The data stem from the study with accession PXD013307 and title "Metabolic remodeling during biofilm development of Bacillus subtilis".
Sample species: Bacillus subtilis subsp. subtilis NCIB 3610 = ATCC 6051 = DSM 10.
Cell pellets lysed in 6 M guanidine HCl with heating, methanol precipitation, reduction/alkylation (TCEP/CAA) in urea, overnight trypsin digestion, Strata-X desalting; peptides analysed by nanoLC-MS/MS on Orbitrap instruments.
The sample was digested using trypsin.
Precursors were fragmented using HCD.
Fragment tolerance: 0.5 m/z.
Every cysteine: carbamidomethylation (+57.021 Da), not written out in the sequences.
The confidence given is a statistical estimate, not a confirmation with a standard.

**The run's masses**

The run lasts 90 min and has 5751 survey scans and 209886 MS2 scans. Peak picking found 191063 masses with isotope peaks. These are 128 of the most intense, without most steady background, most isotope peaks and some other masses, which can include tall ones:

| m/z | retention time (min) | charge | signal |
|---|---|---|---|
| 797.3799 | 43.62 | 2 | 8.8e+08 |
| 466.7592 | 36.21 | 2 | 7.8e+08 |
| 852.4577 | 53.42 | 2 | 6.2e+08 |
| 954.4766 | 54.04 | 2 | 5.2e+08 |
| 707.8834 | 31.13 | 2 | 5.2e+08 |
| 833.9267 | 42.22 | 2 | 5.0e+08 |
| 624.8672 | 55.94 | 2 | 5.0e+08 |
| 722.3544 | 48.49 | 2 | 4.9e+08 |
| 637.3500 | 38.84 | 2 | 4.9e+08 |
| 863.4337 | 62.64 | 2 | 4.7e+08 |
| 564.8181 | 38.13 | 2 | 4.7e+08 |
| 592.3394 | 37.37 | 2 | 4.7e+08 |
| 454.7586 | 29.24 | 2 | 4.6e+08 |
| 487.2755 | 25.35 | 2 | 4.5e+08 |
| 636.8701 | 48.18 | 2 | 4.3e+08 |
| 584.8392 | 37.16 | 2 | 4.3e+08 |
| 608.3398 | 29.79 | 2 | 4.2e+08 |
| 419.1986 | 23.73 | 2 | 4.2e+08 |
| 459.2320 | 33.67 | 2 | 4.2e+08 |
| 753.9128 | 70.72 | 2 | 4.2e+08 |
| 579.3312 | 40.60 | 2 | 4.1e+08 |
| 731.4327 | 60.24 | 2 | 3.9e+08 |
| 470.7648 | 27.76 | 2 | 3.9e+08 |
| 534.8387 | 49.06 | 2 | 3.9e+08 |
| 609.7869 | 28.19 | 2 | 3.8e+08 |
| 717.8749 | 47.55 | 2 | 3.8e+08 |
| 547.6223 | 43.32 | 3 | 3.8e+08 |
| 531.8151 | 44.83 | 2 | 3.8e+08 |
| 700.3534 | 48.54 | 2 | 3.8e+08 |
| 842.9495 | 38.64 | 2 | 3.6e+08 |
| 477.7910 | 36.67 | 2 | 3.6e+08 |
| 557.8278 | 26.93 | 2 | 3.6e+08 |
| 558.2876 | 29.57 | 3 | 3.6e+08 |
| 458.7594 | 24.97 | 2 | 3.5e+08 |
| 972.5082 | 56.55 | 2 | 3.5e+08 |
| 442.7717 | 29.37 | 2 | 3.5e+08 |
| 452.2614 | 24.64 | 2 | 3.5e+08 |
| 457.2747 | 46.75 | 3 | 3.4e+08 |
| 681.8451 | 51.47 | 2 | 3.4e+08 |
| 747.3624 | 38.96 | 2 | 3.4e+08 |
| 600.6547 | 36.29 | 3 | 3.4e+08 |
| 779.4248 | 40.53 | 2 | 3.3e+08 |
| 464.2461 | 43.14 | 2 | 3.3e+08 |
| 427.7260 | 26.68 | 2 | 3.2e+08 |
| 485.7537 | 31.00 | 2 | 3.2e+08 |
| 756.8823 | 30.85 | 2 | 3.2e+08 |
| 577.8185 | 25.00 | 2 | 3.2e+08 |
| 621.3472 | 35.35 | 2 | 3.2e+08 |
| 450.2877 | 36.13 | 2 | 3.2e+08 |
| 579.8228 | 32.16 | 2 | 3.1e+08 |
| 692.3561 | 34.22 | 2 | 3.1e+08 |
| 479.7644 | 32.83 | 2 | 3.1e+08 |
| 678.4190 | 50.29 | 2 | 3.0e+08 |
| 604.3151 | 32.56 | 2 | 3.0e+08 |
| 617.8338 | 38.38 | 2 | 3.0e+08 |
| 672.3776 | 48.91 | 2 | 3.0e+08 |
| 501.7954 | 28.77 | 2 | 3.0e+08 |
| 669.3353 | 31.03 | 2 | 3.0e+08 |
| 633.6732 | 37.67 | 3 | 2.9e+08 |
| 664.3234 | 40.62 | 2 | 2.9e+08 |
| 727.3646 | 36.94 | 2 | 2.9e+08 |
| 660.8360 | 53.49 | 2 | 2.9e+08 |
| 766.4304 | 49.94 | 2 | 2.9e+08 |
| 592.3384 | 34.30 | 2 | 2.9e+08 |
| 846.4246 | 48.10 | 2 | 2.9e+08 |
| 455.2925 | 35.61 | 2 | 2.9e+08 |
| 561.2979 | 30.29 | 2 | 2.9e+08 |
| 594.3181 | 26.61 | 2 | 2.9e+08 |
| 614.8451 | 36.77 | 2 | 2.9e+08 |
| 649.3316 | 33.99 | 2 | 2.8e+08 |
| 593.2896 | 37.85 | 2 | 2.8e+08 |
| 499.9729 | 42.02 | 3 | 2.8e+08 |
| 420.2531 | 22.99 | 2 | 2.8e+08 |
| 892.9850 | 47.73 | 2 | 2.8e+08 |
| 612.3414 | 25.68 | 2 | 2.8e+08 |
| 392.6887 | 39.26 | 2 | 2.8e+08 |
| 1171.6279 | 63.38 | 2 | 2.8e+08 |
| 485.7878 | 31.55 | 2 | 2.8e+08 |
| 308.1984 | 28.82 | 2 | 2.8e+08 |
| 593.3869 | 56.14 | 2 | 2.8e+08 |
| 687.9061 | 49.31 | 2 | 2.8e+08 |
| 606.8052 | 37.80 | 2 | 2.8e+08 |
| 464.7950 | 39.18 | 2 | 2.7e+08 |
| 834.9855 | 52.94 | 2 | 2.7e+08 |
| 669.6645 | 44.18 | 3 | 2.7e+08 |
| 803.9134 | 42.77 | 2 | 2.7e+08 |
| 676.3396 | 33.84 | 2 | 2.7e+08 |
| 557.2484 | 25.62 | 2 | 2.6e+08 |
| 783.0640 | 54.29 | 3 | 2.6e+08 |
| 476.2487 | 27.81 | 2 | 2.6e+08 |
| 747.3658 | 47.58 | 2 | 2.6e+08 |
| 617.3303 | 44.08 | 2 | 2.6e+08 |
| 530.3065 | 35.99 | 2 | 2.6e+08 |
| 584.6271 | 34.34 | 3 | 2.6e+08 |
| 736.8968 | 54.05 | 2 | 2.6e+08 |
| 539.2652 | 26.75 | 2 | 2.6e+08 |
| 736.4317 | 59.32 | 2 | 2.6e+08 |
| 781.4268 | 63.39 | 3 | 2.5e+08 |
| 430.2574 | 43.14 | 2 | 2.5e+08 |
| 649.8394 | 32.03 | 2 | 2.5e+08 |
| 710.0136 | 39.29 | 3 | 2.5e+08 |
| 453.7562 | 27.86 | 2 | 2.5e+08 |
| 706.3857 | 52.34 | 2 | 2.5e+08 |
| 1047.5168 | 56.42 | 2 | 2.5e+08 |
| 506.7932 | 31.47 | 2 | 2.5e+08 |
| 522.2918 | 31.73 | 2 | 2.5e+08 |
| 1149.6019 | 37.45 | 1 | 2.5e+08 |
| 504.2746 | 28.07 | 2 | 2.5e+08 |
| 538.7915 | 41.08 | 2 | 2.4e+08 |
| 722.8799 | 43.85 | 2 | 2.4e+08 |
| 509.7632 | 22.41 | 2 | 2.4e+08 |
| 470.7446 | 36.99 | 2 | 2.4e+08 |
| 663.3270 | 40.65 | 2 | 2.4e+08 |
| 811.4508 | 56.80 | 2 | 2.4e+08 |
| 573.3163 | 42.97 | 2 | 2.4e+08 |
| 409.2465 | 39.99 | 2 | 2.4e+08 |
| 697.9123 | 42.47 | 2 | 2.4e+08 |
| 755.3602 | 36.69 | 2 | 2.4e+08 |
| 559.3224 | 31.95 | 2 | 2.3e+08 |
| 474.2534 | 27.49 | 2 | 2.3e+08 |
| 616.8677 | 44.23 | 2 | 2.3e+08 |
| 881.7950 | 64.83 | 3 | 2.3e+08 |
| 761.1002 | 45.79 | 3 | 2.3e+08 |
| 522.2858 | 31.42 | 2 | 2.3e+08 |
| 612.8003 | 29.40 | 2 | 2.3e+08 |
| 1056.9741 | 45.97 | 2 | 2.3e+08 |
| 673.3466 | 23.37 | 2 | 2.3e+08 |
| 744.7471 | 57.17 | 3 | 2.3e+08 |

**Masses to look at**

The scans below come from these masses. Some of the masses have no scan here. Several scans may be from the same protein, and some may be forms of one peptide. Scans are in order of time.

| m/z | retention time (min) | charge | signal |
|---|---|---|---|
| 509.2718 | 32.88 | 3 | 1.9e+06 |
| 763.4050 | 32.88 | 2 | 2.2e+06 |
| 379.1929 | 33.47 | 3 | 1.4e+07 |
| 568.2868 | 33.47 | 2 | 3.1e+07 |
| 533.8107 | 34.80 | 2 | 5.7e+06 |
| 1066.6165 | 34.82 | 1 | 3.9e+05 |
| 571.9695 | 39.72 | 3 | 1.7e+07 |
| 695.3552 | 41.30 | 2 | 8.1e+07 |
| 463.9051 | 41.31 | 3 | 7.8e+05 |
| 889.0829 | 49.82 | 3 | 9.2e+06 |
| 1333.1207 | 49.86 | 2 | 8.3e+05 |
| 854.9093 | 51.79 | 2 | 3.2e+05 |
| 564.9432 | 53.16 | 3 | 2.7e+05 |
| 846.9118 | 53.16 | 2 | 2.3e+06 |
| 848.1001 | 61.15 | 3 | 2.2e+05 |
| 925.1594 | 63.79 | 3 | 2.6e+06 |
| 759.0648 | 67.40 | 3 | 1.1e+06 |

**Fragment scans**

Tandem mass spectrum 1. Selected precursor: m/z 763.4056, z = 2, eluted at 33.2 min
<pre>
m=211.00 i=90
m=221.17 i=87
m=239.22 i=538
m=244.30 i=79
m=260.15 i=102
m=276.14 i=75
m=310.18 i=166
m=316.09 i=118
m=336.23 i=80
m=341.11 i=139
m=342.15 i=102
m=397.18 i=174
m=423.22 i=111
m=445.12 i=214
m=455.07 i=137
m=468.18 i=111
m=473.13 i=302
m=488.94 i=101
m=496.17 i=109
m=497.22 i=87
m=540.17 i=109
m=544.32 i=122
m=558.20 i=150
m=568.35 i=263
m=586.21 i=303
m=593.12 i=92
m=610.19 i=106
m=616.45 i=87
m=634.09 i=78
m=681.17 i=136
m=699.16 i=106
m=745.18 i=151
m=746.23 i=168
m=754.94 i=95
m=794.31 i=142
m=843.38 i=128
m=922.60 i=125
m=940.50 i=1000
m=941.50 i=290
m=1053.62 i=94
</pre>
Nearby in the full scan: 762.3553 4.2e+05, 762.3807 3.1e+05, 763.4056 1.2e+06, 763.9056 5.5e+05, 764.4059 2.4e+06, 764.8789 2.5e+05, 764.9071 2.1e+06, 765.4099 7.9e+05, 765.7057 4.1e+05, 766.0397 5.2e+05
Plausible peptides:
  HTAYLPPSDVNALK [99%]
Source protein: Dimodular nonribosomal peptide synthase (dhbF, P45745)
Assigned peaks: y2+ 260.15 | y5+ 544.32 | y7+ 746.23 | y8+ 843.38 | y9+ 940.50 | y10+ 1053.62 | b2+ 239.22 | b3+ 310.18 | b4+ 473.13 | b5+ 586.21 | b12++ 634.09 | b2-H2O+ 221.17 | b4-H2O+ 455.07 | b5-H2O+ 568.35 | a2+ 211.00 | a5+ 558.20 | y4+ or a4+ 445.12 | y9+ 13C 941.50

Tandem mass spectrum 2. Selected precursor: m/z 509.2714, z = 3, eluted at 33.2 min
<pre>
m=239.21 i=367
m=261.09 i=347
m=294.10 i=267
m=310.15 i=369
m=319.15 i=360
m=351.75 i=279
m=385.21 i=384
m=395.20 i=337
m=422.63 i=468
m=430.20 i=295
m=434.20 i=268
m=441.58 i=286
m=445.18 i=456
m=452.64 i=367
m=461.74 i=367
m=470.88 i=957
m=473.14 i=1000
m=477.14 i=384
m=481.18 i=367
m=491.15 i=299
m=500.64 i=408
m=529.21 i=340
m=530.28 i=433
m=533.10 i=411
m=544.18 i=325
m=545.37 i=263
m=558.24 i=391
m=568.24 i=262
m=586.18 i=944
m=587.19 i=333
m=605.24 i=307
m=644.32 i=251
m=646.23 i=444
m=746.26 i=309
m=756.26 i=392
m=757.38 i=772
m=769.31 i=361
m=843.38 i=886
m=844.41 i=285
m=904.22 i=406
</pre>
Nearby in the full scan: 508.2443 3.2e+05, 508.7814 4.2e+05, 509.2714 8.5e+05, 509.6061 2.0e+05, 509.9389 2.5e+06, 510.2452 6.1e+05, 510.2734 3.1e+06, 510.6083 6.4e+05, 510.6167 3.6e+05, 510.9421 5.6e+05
Same neutral mass as scan 1, in a different charge state and at about the same time. The peaks in common include scan 1's b3+, b4+, b5+, y5+, y7+ and y8+.
Plausible peptides:
  HTAYLPPSDVNALK [99%]
Source protein: Dimodular nonribosomal peptide synthase (dhbF, P45745)
Assigned peaks: y4+ 445.18 | y5+ 544.18 | y7+ 746.26 | y8+ 843.38 | y8++ 422.63 | y9++ 470.88 | y12++ 644.32 | b3+ 310.15 | b4+ 473.14 | b5+ 586.18 | b5++ 294.10 | b8++ 434.20 | b5-H2O+ 568.24 | b5+ 13C 587.19 | y8+ 13C 844.41

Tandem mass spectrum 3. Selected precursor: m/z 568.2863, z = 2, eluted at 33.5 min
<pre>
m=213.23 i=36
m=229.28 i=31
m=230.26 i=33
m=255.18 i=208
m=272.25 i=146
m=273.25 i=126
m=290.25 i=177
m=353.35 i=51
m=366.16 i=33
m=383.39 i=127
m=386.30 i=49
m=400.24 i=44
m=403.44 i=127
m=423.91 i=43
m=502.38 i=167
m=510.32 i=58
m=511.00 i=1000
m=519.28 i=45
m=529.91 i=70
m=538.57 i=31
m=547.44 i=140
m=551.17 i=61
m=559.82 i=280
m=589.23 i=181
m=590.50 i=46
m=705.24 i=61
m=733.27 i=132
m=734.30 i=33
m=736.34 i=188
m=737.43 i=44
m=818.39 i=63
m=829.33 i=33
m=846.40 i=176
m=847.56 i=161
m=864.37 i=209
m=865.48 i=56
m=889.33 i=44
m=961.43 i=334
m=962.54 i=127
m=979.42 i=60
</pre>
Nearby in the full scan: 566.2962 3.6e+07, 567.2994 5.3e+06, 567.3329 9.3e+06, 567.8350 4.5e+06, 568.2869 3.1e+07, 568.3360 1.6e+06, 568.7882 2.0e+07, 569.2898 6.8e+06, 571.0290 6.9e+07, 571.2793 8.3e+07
Plausible peptides:
  DRQFWLDR [99%]
Source protein: Dimodular nonribosomal peptide synthase (dhbF, P45745)
Assigned peaks: y2+ 290.25 | y3+ 403.44 | y4+ 589.23 | y5+ 736.34 | y6+ 864.37 | y7++ 511.00 | b2+ 272.25 | b3+ 400.24 | b4+ 547.44 | b5+ 733.27 | b6+ 846.40 | b7+ 961.43 | y3-NH3+ 386.30 | b2-NH3+ 255.18 | b3-NH3+ 383.39 | b6-NH3+ 829.33 | a4+ 519.28 | a5+ 705.24 | a6+ 818.39 | b5+ 13C 734.30 | y5+ 13C 737.43 | y6+ 13C 865.48 | b7+ 13C 962.54

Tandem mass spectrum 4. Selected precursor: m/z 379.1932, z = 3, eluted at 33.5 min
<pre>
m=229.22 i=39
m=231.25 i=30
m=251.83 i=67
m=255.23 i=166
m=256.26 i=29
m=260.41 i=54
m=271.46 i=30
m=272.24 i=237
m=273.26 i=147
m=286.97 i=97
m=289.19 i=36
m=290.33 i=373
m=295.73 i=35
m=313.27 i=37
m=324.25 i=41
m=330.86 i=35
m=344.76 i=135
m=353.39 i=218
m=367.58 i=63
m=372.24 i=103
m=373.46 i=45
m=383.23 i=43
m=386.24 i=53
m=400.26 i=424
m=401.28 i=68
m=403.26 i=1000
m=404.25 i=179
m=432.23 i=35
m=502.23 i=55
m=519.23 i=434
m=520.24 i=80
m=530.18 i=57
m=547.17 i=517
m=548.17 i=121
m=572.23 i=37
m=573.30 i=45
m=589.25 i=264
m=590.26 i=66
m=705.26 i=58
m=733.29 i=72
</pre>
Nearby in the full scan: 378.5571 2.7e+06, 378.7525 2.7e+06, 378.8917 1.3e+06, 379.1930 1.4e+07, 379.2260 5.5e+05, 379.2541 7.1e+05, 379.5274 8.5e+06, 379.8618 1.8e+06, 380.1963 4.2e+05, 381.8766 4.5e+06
Same neutral mass as scan 3, in a different charge state and at about the same time. The peaks in common include that scan's b2+, b3+, b4+, b5+, y2+, y3+ and y4+.
Plausible peptides:
  DRQFWLDR [99%]
Source protein: Dimodular nonribosomal peptide synthase (dhbF, P45745)
Assigned peaks: y2+ 290.33 | y3+ 403.26 | y4+ 589.25 | b2+ 272.24 | b3+ 400.26 | b4+ 547.17 | b5+ 733.29 | y3-NH3+ 386.24 | b2-NH3+ 255.23 | b3-NH3+ 383.23 | a3+ 372.24 | b3+ 13C 401.28 | y3+ 13C 404.25 | b4+ 13C 548.17 | y4+ 13C 590.26

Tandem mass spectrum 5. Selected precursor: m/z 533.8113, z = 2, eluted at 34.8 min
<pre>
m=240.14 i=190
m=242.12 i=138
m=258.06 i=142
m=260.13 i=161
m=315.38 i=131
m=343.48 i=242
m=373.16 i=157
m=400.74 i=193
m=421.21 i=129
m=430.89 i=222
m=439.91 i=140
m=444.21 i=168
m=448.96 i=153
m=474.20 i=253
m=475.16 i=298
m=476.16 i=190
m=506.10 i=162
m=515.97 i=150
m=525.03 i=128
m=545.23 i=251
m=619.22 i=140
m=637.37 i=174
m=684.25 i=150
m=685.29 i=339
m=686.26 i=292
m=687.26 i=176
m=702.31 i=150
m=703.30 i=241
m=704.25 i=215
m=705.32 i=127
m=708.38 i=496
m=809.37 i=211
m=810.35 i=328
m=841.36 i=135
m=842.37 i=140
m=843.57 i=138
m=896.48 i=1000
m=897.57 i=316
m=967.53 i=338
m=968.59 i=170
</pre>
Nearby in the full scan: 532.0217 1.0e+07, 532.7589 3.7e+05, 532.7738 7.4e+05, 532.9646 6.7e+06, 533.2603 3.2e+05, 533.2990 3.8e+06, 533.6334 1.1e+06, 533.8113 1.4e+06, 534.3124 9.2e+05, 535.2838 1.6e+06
Plausible peptides:
  VASTYTALIK [99%]
Source protein: Dimodular nonribosomal peptide synthase (dhbF, P45745)
Assigned peaks: y2+ 260.13 | y3+ 373.16 | y4+ 444.21 | y5+ 545.23 | y6+ 708.38 | y7+ 809.37 | y8+ 896.48 | y8++ 448.96 | y9+ 967.53 | b3+ 258.06 | y2-H2O+ 242.12 | b3-H2O+ 240.14 | y8+ 13C 897.57 | y9+ 13C 968.59

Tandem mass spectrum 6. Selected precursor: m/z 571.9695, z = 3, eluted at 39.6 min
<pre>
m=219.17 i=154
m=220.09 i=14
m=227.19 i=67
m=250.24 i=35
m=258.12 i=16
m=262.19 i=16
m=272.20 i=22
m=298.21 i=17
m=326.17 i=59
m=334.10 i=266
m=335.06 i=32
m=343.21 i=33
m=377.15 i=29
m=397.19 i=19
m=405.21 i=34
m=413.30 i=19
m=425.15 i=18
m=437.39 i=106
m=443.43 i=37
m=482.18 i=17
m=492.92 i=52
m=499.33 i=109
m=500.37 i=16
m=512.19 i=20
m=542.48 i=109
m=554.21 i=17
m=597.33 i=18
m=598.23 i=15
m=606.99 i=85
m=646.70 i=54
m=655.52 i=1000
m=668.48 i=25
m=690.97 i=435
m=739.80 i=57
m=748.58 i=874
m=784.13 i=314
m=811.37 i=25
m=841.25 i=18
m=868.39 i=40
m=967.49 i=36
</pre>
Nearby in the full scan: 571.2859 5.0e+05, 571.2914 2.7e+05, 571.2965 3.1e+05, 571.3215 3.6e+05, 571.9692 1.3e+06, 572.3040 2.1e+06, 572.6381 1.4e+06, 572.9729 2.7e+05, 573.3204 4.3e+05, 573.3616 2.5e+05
Plausible peptides:
  FADAPEVVSLADRAPR [99%]
Source protein: Dimodular nonribosomal peptide synthase (dhbF, P45745)
Assigned peaks: y2+ 272.20 | y3+ 343.21 | y4+ 499.33 | y4++ 250.24 | y8++ 443.43 | y9++ 492.92 | y10++ 542.48 | y11++ 606.99 | y12++ 655.52 | y12+++ 437.39 | y13++ 690.97 | y14++ 748.58 | y15++ 784.13 | b2+ 219.17 | b3+ 334.10 | b4+ 405.21 | y3-NH3+ 326.17 | b8-H2O+ 811.37 | y4+ 13C 500.37

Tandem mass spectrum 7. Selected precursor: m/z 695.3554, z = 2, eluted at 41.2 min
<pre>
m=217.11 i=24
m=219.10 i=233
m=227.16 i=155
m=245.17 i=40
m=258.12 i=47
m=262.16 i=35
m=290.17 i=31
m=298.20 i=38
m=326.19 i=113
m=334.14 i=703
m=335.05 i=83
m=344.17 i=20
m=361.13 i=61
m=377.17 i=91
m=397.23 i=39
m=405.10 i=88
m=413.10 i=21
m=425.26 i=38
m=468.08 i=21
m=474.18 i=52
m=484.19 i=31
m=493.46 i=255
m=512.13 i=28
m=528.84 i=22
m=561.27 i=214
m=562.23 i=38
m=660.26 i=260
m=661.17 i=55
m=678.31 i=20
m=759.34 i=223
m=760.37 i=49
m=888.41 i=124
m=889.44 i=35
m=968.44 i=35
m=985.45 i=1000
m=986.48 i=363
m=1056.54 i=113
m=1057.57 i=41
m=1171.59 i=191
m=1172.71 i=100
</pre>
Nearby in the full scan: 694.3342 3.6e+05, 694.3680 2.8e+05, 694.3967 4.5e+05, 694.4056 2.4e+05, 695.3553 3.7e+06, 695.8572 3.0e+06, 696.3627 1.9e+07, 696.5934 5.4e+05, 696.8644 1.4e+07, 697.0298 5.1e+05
Against scan 6, the neutral mass is about 324.19 Da lighter. Shared peaks include that scan's b2+, b3+ and b4+. Moved by the same mass, divided by the ion's charge: scan 6's y12++ to 493.46 (y9++ here), y13++ to 528.84 (y10++ here).
Plausible peptides:
  FADAPEVVSLADR [99%]
Source protein: Dimodular nonribosomal peptide synthase (dhbF, P45745)
Assigned peaks: y2+ 290.17 | y3+ 361.13 | y5+ 561.27 | y6+ 660.26 | y7+ 759.34 | y8+ 888.41 | y9+ 985.45 | y9++ 493.46 | y10+ 1056.54 | y10++ 528.84 | y11+ 1171.59 | b2+ 219.10 | b3+ 334.14 | b4+ 405.10 | y3-NH3+ 344.17 | y9-NH3+ 968.44 | b5-H2O+ 484.19 | a4+ 377.17 | y5+ 13C 562.23 | y6+ 13C 661.17 | y7+ 13C 760.37 | y8+ 13C 889.44 | y9+ 13C 986.48 | y10+ 13C 1057.57 | y11+ 13C 1172.71

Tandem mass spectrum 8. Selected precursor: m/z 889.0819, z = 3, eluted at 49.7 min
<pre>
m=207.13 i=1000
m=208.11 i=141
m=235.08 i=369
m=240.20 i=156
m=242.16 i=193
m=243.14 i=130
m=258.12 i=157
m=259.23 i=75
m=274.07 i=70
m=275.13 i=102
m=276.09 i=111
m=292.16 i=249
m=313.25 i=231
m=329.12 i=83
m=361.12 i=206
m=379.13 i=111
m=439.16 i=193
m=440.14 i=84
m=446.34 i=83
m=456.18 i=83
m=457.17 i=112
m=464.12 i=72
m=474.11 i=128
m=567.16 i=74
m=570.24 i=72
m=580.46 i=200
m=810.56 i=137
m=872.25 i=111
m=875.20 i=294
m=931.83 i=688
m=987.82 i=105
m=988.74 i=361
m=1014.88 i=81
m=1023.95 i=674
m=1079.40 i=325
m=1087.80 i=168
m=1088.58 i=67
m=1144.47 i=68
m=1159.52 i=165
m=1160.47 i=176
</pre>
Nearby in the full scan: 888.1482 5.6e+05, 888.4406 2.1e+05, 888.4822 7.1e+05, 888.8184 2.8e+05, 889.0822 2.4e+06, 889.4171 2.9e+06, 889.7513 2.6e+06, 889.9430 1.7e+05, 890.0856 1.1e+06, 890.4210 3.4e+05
Plausible peptides:
  SFGSLQAILEEDTDYRGSEQYEK [99%]
Source protein: Dimodular nonribosomal peptide synthase (dhbF, P45745)
Assigned peaks: y2+ 276.09 | y3+ 439.16 | y4+ 567.16 | y9+ 1159.52 | y9++ 580.46 | y13++ 810.56 | y14++ 875.20 | y15++ 931.83 | y16++ 987.82 | y17++ 1023.95 | y18++ 1087.80 | y19++ 1144.47 | b2+ 235.08 | b3+ 292.16 | b4+ 379.13 | y2-H2O+ 258.12 | b3-H2O+ 274.07 | b4-H2O+ 361.12 | a2+ 207.13

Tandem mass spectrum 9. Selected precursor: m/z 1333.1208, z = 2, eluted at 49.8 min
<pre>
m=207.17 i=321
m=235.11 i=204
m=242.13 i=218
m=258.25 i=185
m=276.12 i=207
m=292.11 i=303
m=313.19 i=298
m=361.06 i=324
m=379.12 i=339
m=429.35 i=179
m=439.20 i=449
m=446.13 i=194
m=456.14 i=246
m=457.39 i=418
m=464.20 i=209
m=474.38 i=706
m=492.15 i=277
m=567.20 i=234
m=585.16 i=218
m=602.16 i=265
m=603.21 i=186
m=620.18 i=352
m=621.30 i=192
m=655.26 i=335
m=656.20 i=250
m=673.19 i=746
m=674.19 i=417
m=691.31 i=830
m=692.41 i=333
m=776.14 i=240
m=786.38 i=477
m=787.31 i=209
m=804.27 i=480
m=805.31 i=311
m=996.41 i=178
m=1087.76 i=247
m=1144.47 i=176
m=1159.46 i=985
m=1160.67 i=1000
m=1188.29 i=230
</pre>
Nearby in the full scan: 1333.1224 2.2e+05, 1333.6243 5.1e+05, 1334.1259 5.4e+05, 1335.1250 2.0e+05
The same neutral mass as scan 8, in a different charge state and at about the same time. The peaks in common include scan 8's b3+, b4+, y2+, y3+, y4+, y9+, y18++ and y19++.
Plausible peptides:
  SFGSLQAILEEDTDYRGSEQYEK [99%]
Source protein: Dimodular nonribosomal peptide synthase (dhbF, P45745)
Assigned peaks: y2+ 276.12 | y3+ 439.20 | y4+ 567.20 | y8+ 996.41 | y9+ 1159.46 | y18++ 1087.76 | y19++ 1144.47 | b2+ 235.11 | b3+ 292.11 | b4+ 379.12 | b5+ 492.15 | b6+ 620.18 | b7+ 691.31 | b8+ 804.27 | b4-H2O+ 361.06 | b6-H2O+ 602.16 | b7-H2O+ 673.19 | b8-H2O+ 786.38 | a2+ 207.17 | a5+ 464.20 | b7-H2O+ 13C 674.19 | b7+ 13C 692.41 | b8+ 13C 805.31

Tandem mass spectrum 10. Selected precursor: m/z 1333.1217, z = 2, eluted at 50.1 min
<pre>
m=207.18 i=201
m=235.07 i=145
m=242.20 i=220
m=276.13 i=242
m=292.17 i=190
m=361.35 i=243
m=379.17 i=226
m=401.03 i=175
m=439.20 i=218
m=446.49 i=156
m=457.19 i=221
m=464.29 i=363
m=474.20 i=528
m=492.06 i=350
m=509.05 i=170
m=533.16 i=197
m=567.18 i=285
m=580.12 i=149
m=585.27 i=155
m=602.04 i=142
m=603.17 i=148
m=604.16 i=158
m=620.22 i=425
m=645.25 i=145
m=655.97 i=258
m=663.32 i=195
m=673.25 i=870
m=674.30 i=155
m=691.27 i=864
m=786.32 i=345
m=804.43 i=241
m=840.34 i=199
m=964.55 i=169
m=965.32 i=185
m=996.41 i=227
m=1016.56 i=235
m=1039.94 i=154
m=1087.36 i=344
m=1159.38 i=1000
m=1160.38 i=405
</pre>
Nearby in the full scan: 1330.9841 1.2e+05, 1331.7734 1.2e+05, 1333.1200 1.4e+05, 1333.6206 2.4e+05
Same precursor as scan 9 and at about the same time. Recurring here: that scan's b7+, b8+, y2+, y3+, y4+, y8+, y9+ and y18++.
Plausible peptides:
  SFGSLQAILEEDTDYRGSEQYEK [99%]
Source protein: Dimodular nonribosomal peptide synthase (dhbF, P45745)
Assigned peaks: y2+ 276.13 | y3+ 439.20 | y4+ 567.18 | y7+ 840.34 | y8+ 996.41 | y9+ 1159.38 | y18++ 1087.36 | b2+ 235.07 | b3+ 292.17 | b4+ 379.17 | b5+ 492.06 | b6+ 620.22 | b7+ 691.27 | b8+ 804.43 | b5-H2O+ 474.20 | b6-NH3+ 603.17 | b7-H2O+ 673.25 | b8-H2O+ 786.32 | a2+ 207.18 | a5+ 464.29 | a7+ 663.32 | y9+ 13C 1160.38

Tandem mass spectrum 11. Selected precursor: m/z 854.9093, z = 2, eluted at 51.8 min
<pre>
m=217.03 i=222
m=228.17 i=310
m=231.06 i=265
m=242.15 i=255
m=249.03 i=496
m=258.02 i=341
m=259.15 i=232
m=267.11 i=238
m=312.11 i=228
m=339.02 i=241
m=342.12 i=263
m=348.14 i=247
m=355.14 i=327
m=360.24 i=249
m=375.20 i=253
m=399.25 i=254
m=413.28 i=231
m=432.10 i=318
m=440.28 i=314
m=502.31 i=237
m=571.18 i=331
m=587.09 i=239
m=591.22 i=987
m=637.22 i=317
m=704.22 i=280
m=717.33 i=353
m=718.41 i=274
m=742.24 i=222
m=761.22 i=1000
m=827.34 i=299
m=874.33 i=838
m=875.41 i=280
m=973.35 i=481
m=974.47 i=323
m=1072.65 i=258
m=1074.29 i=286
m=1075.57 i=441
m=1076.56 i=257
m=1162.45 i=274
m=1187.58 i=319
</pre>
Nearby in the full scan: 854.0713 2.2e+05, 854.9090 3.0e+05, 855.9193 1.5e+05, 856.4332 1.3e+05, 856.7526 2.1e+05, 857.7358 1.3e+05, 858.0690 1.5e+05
Plausible peptides:
  M(ox)TGSEDVVLGLPMMGR [99%]
Source protein: Dimodular nonribosomal peptide synthase (dhbF, P45745)
Assigned peaks: y5+ 591.22 | y6+ 704.22 | y7+ 761.22 | y8+ 874.33 | y9+ 973.35 | y10+ 1072.65 | y11+ 1187.58 | b2+ 249.03 | b6+ 637.22 | b2-H2O+ 231.06 | b4-H2O+ 375.20 | y8+ 13C 875.41 | y9+ 13C 974.47

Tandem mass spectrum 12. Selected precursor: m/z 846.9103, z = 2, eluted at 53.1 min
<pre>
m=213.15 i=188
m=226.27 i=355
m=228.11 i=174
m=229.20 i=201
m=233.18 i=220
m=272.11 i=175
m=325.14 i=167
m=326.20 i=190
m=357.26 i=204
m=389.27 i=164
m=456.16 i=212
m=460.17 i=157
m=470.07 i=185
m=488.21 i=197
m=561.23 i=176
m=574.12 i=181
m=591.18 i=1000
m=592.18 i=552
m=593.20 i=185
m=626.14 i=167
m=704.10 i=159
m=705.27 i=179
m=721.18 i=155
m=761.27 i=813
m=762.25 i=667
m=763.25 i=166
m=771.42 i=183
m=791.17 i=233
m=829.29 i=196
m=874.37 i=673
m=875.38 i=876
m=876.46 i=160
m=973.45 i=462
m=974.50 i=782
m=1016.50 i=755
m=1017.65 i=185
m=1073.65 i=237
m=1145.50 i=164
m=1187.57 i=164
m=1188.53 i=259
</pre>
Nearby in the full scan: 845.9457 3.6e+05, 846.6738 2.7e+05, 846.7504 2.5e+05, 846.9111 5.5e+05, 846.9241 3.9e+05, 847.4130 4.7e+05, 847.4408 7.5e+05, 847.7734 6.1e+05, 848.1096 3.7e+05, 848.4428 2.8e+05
Compared with scan 11, the neutral mass is about 16.00 Da lighter. Shared peaks include scan 11's y5+, y7+, y8+, y9+ and y11+.
Plausible peptides:
  MTGSEDVVLGLPMMGR [90%]
Source protein: Dimodular nonribosomal peptide synthase (dhbF, P45745)
Assigned peaks: y5+ 591.18 | y7+ 761.27 | y8+ 874.37 | y9+ 973.45 | y11+ 1187.57 | y5-NH3+ 574.12 | b3-H2O+ 272.11 | b5-H2O+ 488.21

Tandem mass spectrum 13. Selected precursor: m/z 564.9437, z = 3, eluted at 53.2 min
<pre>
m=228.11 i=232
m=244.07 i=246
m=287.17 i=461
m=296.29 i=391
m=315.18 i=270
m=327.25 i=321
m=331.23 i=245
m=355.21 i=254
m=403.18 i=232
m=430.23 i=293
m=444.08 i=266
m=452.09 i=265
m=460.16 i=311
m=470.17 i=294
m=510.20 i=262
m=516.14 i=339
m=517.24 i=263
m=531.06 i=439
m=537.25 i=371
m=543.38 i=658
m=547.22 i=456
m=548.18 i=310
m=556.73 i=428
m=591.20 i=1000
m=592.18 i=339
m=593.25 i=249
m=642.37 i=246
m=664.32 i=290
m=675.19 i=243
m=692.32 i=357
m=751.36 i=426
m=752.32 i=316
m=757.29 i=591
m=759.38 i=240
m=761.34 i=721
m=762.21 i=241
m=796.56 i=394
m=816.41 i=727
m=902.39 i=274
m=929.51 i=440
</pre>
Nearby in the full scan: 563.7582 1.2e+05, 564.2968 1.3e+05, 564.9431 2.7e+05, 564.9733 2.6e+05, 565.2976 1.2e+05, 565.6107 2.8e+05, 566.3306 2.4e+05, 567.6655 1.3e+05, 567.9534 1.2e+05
Plausible peptides:
  MTGSEDVVLGLPMMGR [60%]
Source protein: Dimodular nonribosomal peptide synthase (dhbF, P45745), if the peptide is right
Assigned peaks: y5+ 591.20 | y5++ 296.29 | y7+ 761.34 | y10++ 537.25 | y5+ 13C 592.18 | y7+ 13C 762.21

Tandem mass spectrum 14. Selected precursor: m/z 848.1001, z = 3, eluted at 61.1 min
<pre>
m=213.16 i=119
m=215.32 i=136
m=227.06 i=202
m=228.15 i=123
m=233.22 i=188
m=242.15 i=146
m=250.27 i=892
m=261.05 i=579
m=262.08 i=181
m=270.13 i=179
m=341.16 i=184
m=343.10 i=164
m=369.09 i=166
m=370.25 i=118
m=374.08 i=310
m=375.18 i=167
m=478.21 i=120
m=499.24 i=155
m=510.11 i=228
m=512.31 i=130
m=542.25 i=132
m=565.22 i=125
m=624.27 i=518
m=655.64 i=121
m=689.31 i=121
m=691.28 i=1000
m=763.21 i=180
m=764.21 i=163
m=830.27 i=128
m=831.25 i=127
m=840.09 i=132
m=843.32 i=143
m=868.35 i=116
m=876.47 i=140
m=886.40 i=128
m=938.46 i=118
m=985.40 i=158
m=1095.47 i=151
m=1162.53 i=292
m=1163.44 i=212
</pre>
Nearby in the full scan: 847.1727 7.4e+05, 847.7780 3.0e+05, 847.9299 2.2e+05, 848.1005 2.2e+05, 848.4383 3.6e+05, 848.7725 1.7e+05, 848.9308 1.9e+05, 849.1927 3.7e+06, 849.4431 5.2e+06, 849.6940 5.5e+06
Relative to scan 6, the neutral mass is about 828.39 Da heavier. Recurring here: that scan's y3+, y4+, y4++, y10++, y12++ and y13++. Shifted by that mass: scan 6's b3+ to 1162.53 (b9+ here).
Plausible peptides:
  (pyro)-QFWLDRFADAPEVVSLADRAPR [60%]
Source protein: Dimodular nonribosomal peptide synthase (dhbF, P45745), if the peptide is right
Assigned peaks: y3+ 343.10 | y4+ 499.24 | y4++ 250.27 | y10++ 542.25 | y12++ 655.64 | y13++ 691.28 | y17+++ 624.27 | b9+ 1162.53 | y8-NH3+ 868.35 | b9+ 13C 1163.44

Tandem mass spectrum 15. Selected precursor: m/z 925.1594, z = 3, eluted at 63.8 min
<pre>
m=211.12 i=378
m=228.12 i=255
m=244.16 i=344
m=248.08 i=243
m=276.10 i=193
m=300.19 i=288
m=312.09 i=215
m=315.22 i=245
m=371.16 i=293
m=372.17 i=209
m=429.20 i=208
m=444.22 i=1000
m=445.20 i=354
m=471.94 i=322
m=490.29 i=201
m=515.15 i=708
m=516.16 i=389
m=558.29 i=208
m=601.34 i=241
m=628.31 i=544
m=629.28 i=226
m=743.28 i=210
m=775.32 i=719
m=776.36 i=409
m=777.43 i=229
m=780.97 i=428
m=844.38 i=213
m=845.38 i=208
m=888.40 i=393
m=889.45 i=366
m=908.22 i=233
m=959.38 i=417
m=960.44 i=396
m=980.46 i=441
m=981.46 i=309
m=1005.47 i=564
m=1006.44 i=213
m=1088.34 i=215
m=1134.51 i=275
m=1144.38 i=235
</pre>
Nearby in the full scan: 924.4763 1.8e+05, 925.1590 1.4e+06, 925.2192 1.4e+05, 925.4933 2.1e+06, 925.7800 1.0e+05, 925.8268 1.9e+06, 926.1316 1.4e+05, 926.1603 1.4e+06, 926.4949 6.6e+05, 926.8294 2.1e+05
Plausible peptides:
  ADLAKPVDLGYAPLFNEALFIAGPDR [90%]
Source protein: Dimodular nonribosomal peptide synthase (dhbF, P45745)
Assigned peaks: y4+ 444.22 | y5+ 515.15 | y6+ 628.31 | y7+ 775.32 | y8+ 888.40 | y9+ 959.38 | b3+ 300.19 | b4+ 371.16 | b10+ 980.46 | b17++ 908.22 | y4+ 13C 445.20 | y6+ 13C 629.28 | y7+ 13C 776.36 | b10+ 13C 981.46

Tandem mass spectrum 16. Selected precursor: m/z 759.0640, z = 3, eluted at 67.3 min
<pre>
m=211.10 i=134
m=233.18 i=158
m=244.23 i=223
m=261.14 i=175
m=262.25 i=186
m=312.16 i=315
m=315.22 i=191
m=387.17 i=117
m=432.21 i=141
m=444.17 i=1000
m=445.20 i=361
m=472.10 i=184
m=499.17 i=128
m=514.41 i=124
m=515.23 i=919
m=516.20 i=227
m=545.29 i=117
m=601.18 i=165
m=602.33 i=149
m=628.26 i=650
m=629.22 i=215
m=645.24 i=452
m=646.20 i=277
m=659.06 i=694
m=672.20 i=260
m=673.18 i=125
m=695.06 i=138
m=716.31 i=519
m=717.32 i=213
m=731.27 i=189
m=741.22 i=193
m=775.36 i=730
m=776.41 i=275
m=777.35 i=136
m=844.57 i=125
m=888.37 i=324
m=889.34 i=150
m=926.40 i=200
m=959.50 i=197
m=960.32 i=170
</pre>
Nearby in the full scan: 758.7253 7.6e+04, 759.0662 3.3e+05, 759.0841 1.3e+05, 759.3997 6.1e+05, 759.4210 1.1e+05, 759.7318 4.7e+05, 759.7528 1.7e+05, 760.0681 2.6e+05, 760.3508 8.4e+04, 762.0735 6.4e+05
Compared with scan 15, this peptide measures about 498.29 Da lighter. Recurring here: that scan's y4+, y5+, y6+, y7+, y8+ and y9+. Moved by the same mass, divided by the ion's charge: that scan's b17++ to 659.06 (b12++ here).
Plausible peptides:
  PVDLGYAPLFNEALFIAGPDR [99%]
Source protein: Dimodular nonribosomal peptide synthase (dhbF, P45745)
Assigned peaks: y3+ 387.17 | y4+ 444.17 | y5+ 515.23 | y6+ 628.26 | y7+ 775.36 | y8+ 888.37 | y9+ 959.50 | y10++ 545.29 | b3+ 312.16 | b6+ 645.24 | b7+ 716.31 | b9+ 926.40 | b12++ 659.06 | y4+ 13C 445.20 | y5+ 13C 516.20 | y6+ 13C 629.22 | b7+ 13C 717.32 | y7+ 13C 776.41 | y8+ 13C 889.34

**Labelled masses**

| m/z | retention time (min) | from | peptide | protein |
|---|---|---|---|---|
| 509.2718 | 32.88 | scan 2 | HTAYLPPSDVNALK | dhbF |
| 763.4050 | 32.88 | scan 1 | HTAYLPPSDVNALK | dhbF |
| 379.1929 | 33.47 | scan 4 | DRQFWLDR | dhbF |
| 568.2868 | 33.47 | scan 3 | DRQFWLDR | dhbF |
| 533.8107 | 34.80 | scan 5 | VASTYTALIK | dhbF |
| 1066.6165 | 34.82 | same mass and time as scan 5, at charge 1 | VASTYTALIK | dhbF |
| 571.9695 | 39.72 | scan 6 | FADAPEVVSLADRAPR | dhbF |
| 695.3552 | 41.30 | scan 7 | FADAPEVVSLADR | dhbF |
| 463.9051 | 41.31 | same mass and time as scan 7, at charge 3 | FADAPEVVSLADR | dhbF |
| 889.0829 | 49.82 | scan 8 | SFGSLQAILEEDTDYRGSEQYEK | dhbF |
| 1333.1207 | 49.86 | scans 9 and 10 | SFGSLQAILEEDTDYRGSEQYEK | dhbF |
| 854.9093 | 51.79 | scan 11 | M(ox)TGSEDVVLGLPMMGR | dhbF |
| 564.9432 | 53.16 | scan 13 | MTGSEDVVLGLPMMGR (uncertain) | dhbF, if the peptide is right |
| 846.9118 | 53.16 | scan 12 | MTGSEDVVLGLPMMGR | dhbF |
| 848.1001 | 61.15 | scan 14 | (pyro)-QFWLDRFADAPEVVSLADRAPR (uncertain) | dhbF, if the peptide is right |
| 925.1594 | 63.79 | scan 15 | ADLAKPVDLGYAPLFNEALFIAGPDR | dhbF |
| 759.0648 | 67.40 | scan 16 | PVDLGYAPLFNEALFIAGPDR | dhbF |

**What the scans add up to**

- Scans 1, 2, 3, 4, 5, 6, 7, 8, 9, 10, 11, 12, 15 and 16: 9 peptides of Dimodular nonribosomal peptide synthase (dhbF, P45745). These scans cover residues 106-131, 155-164, 172-218, 226-239 and 264-279 of its 2378 residues. Scans 13 and 14 may belong here too.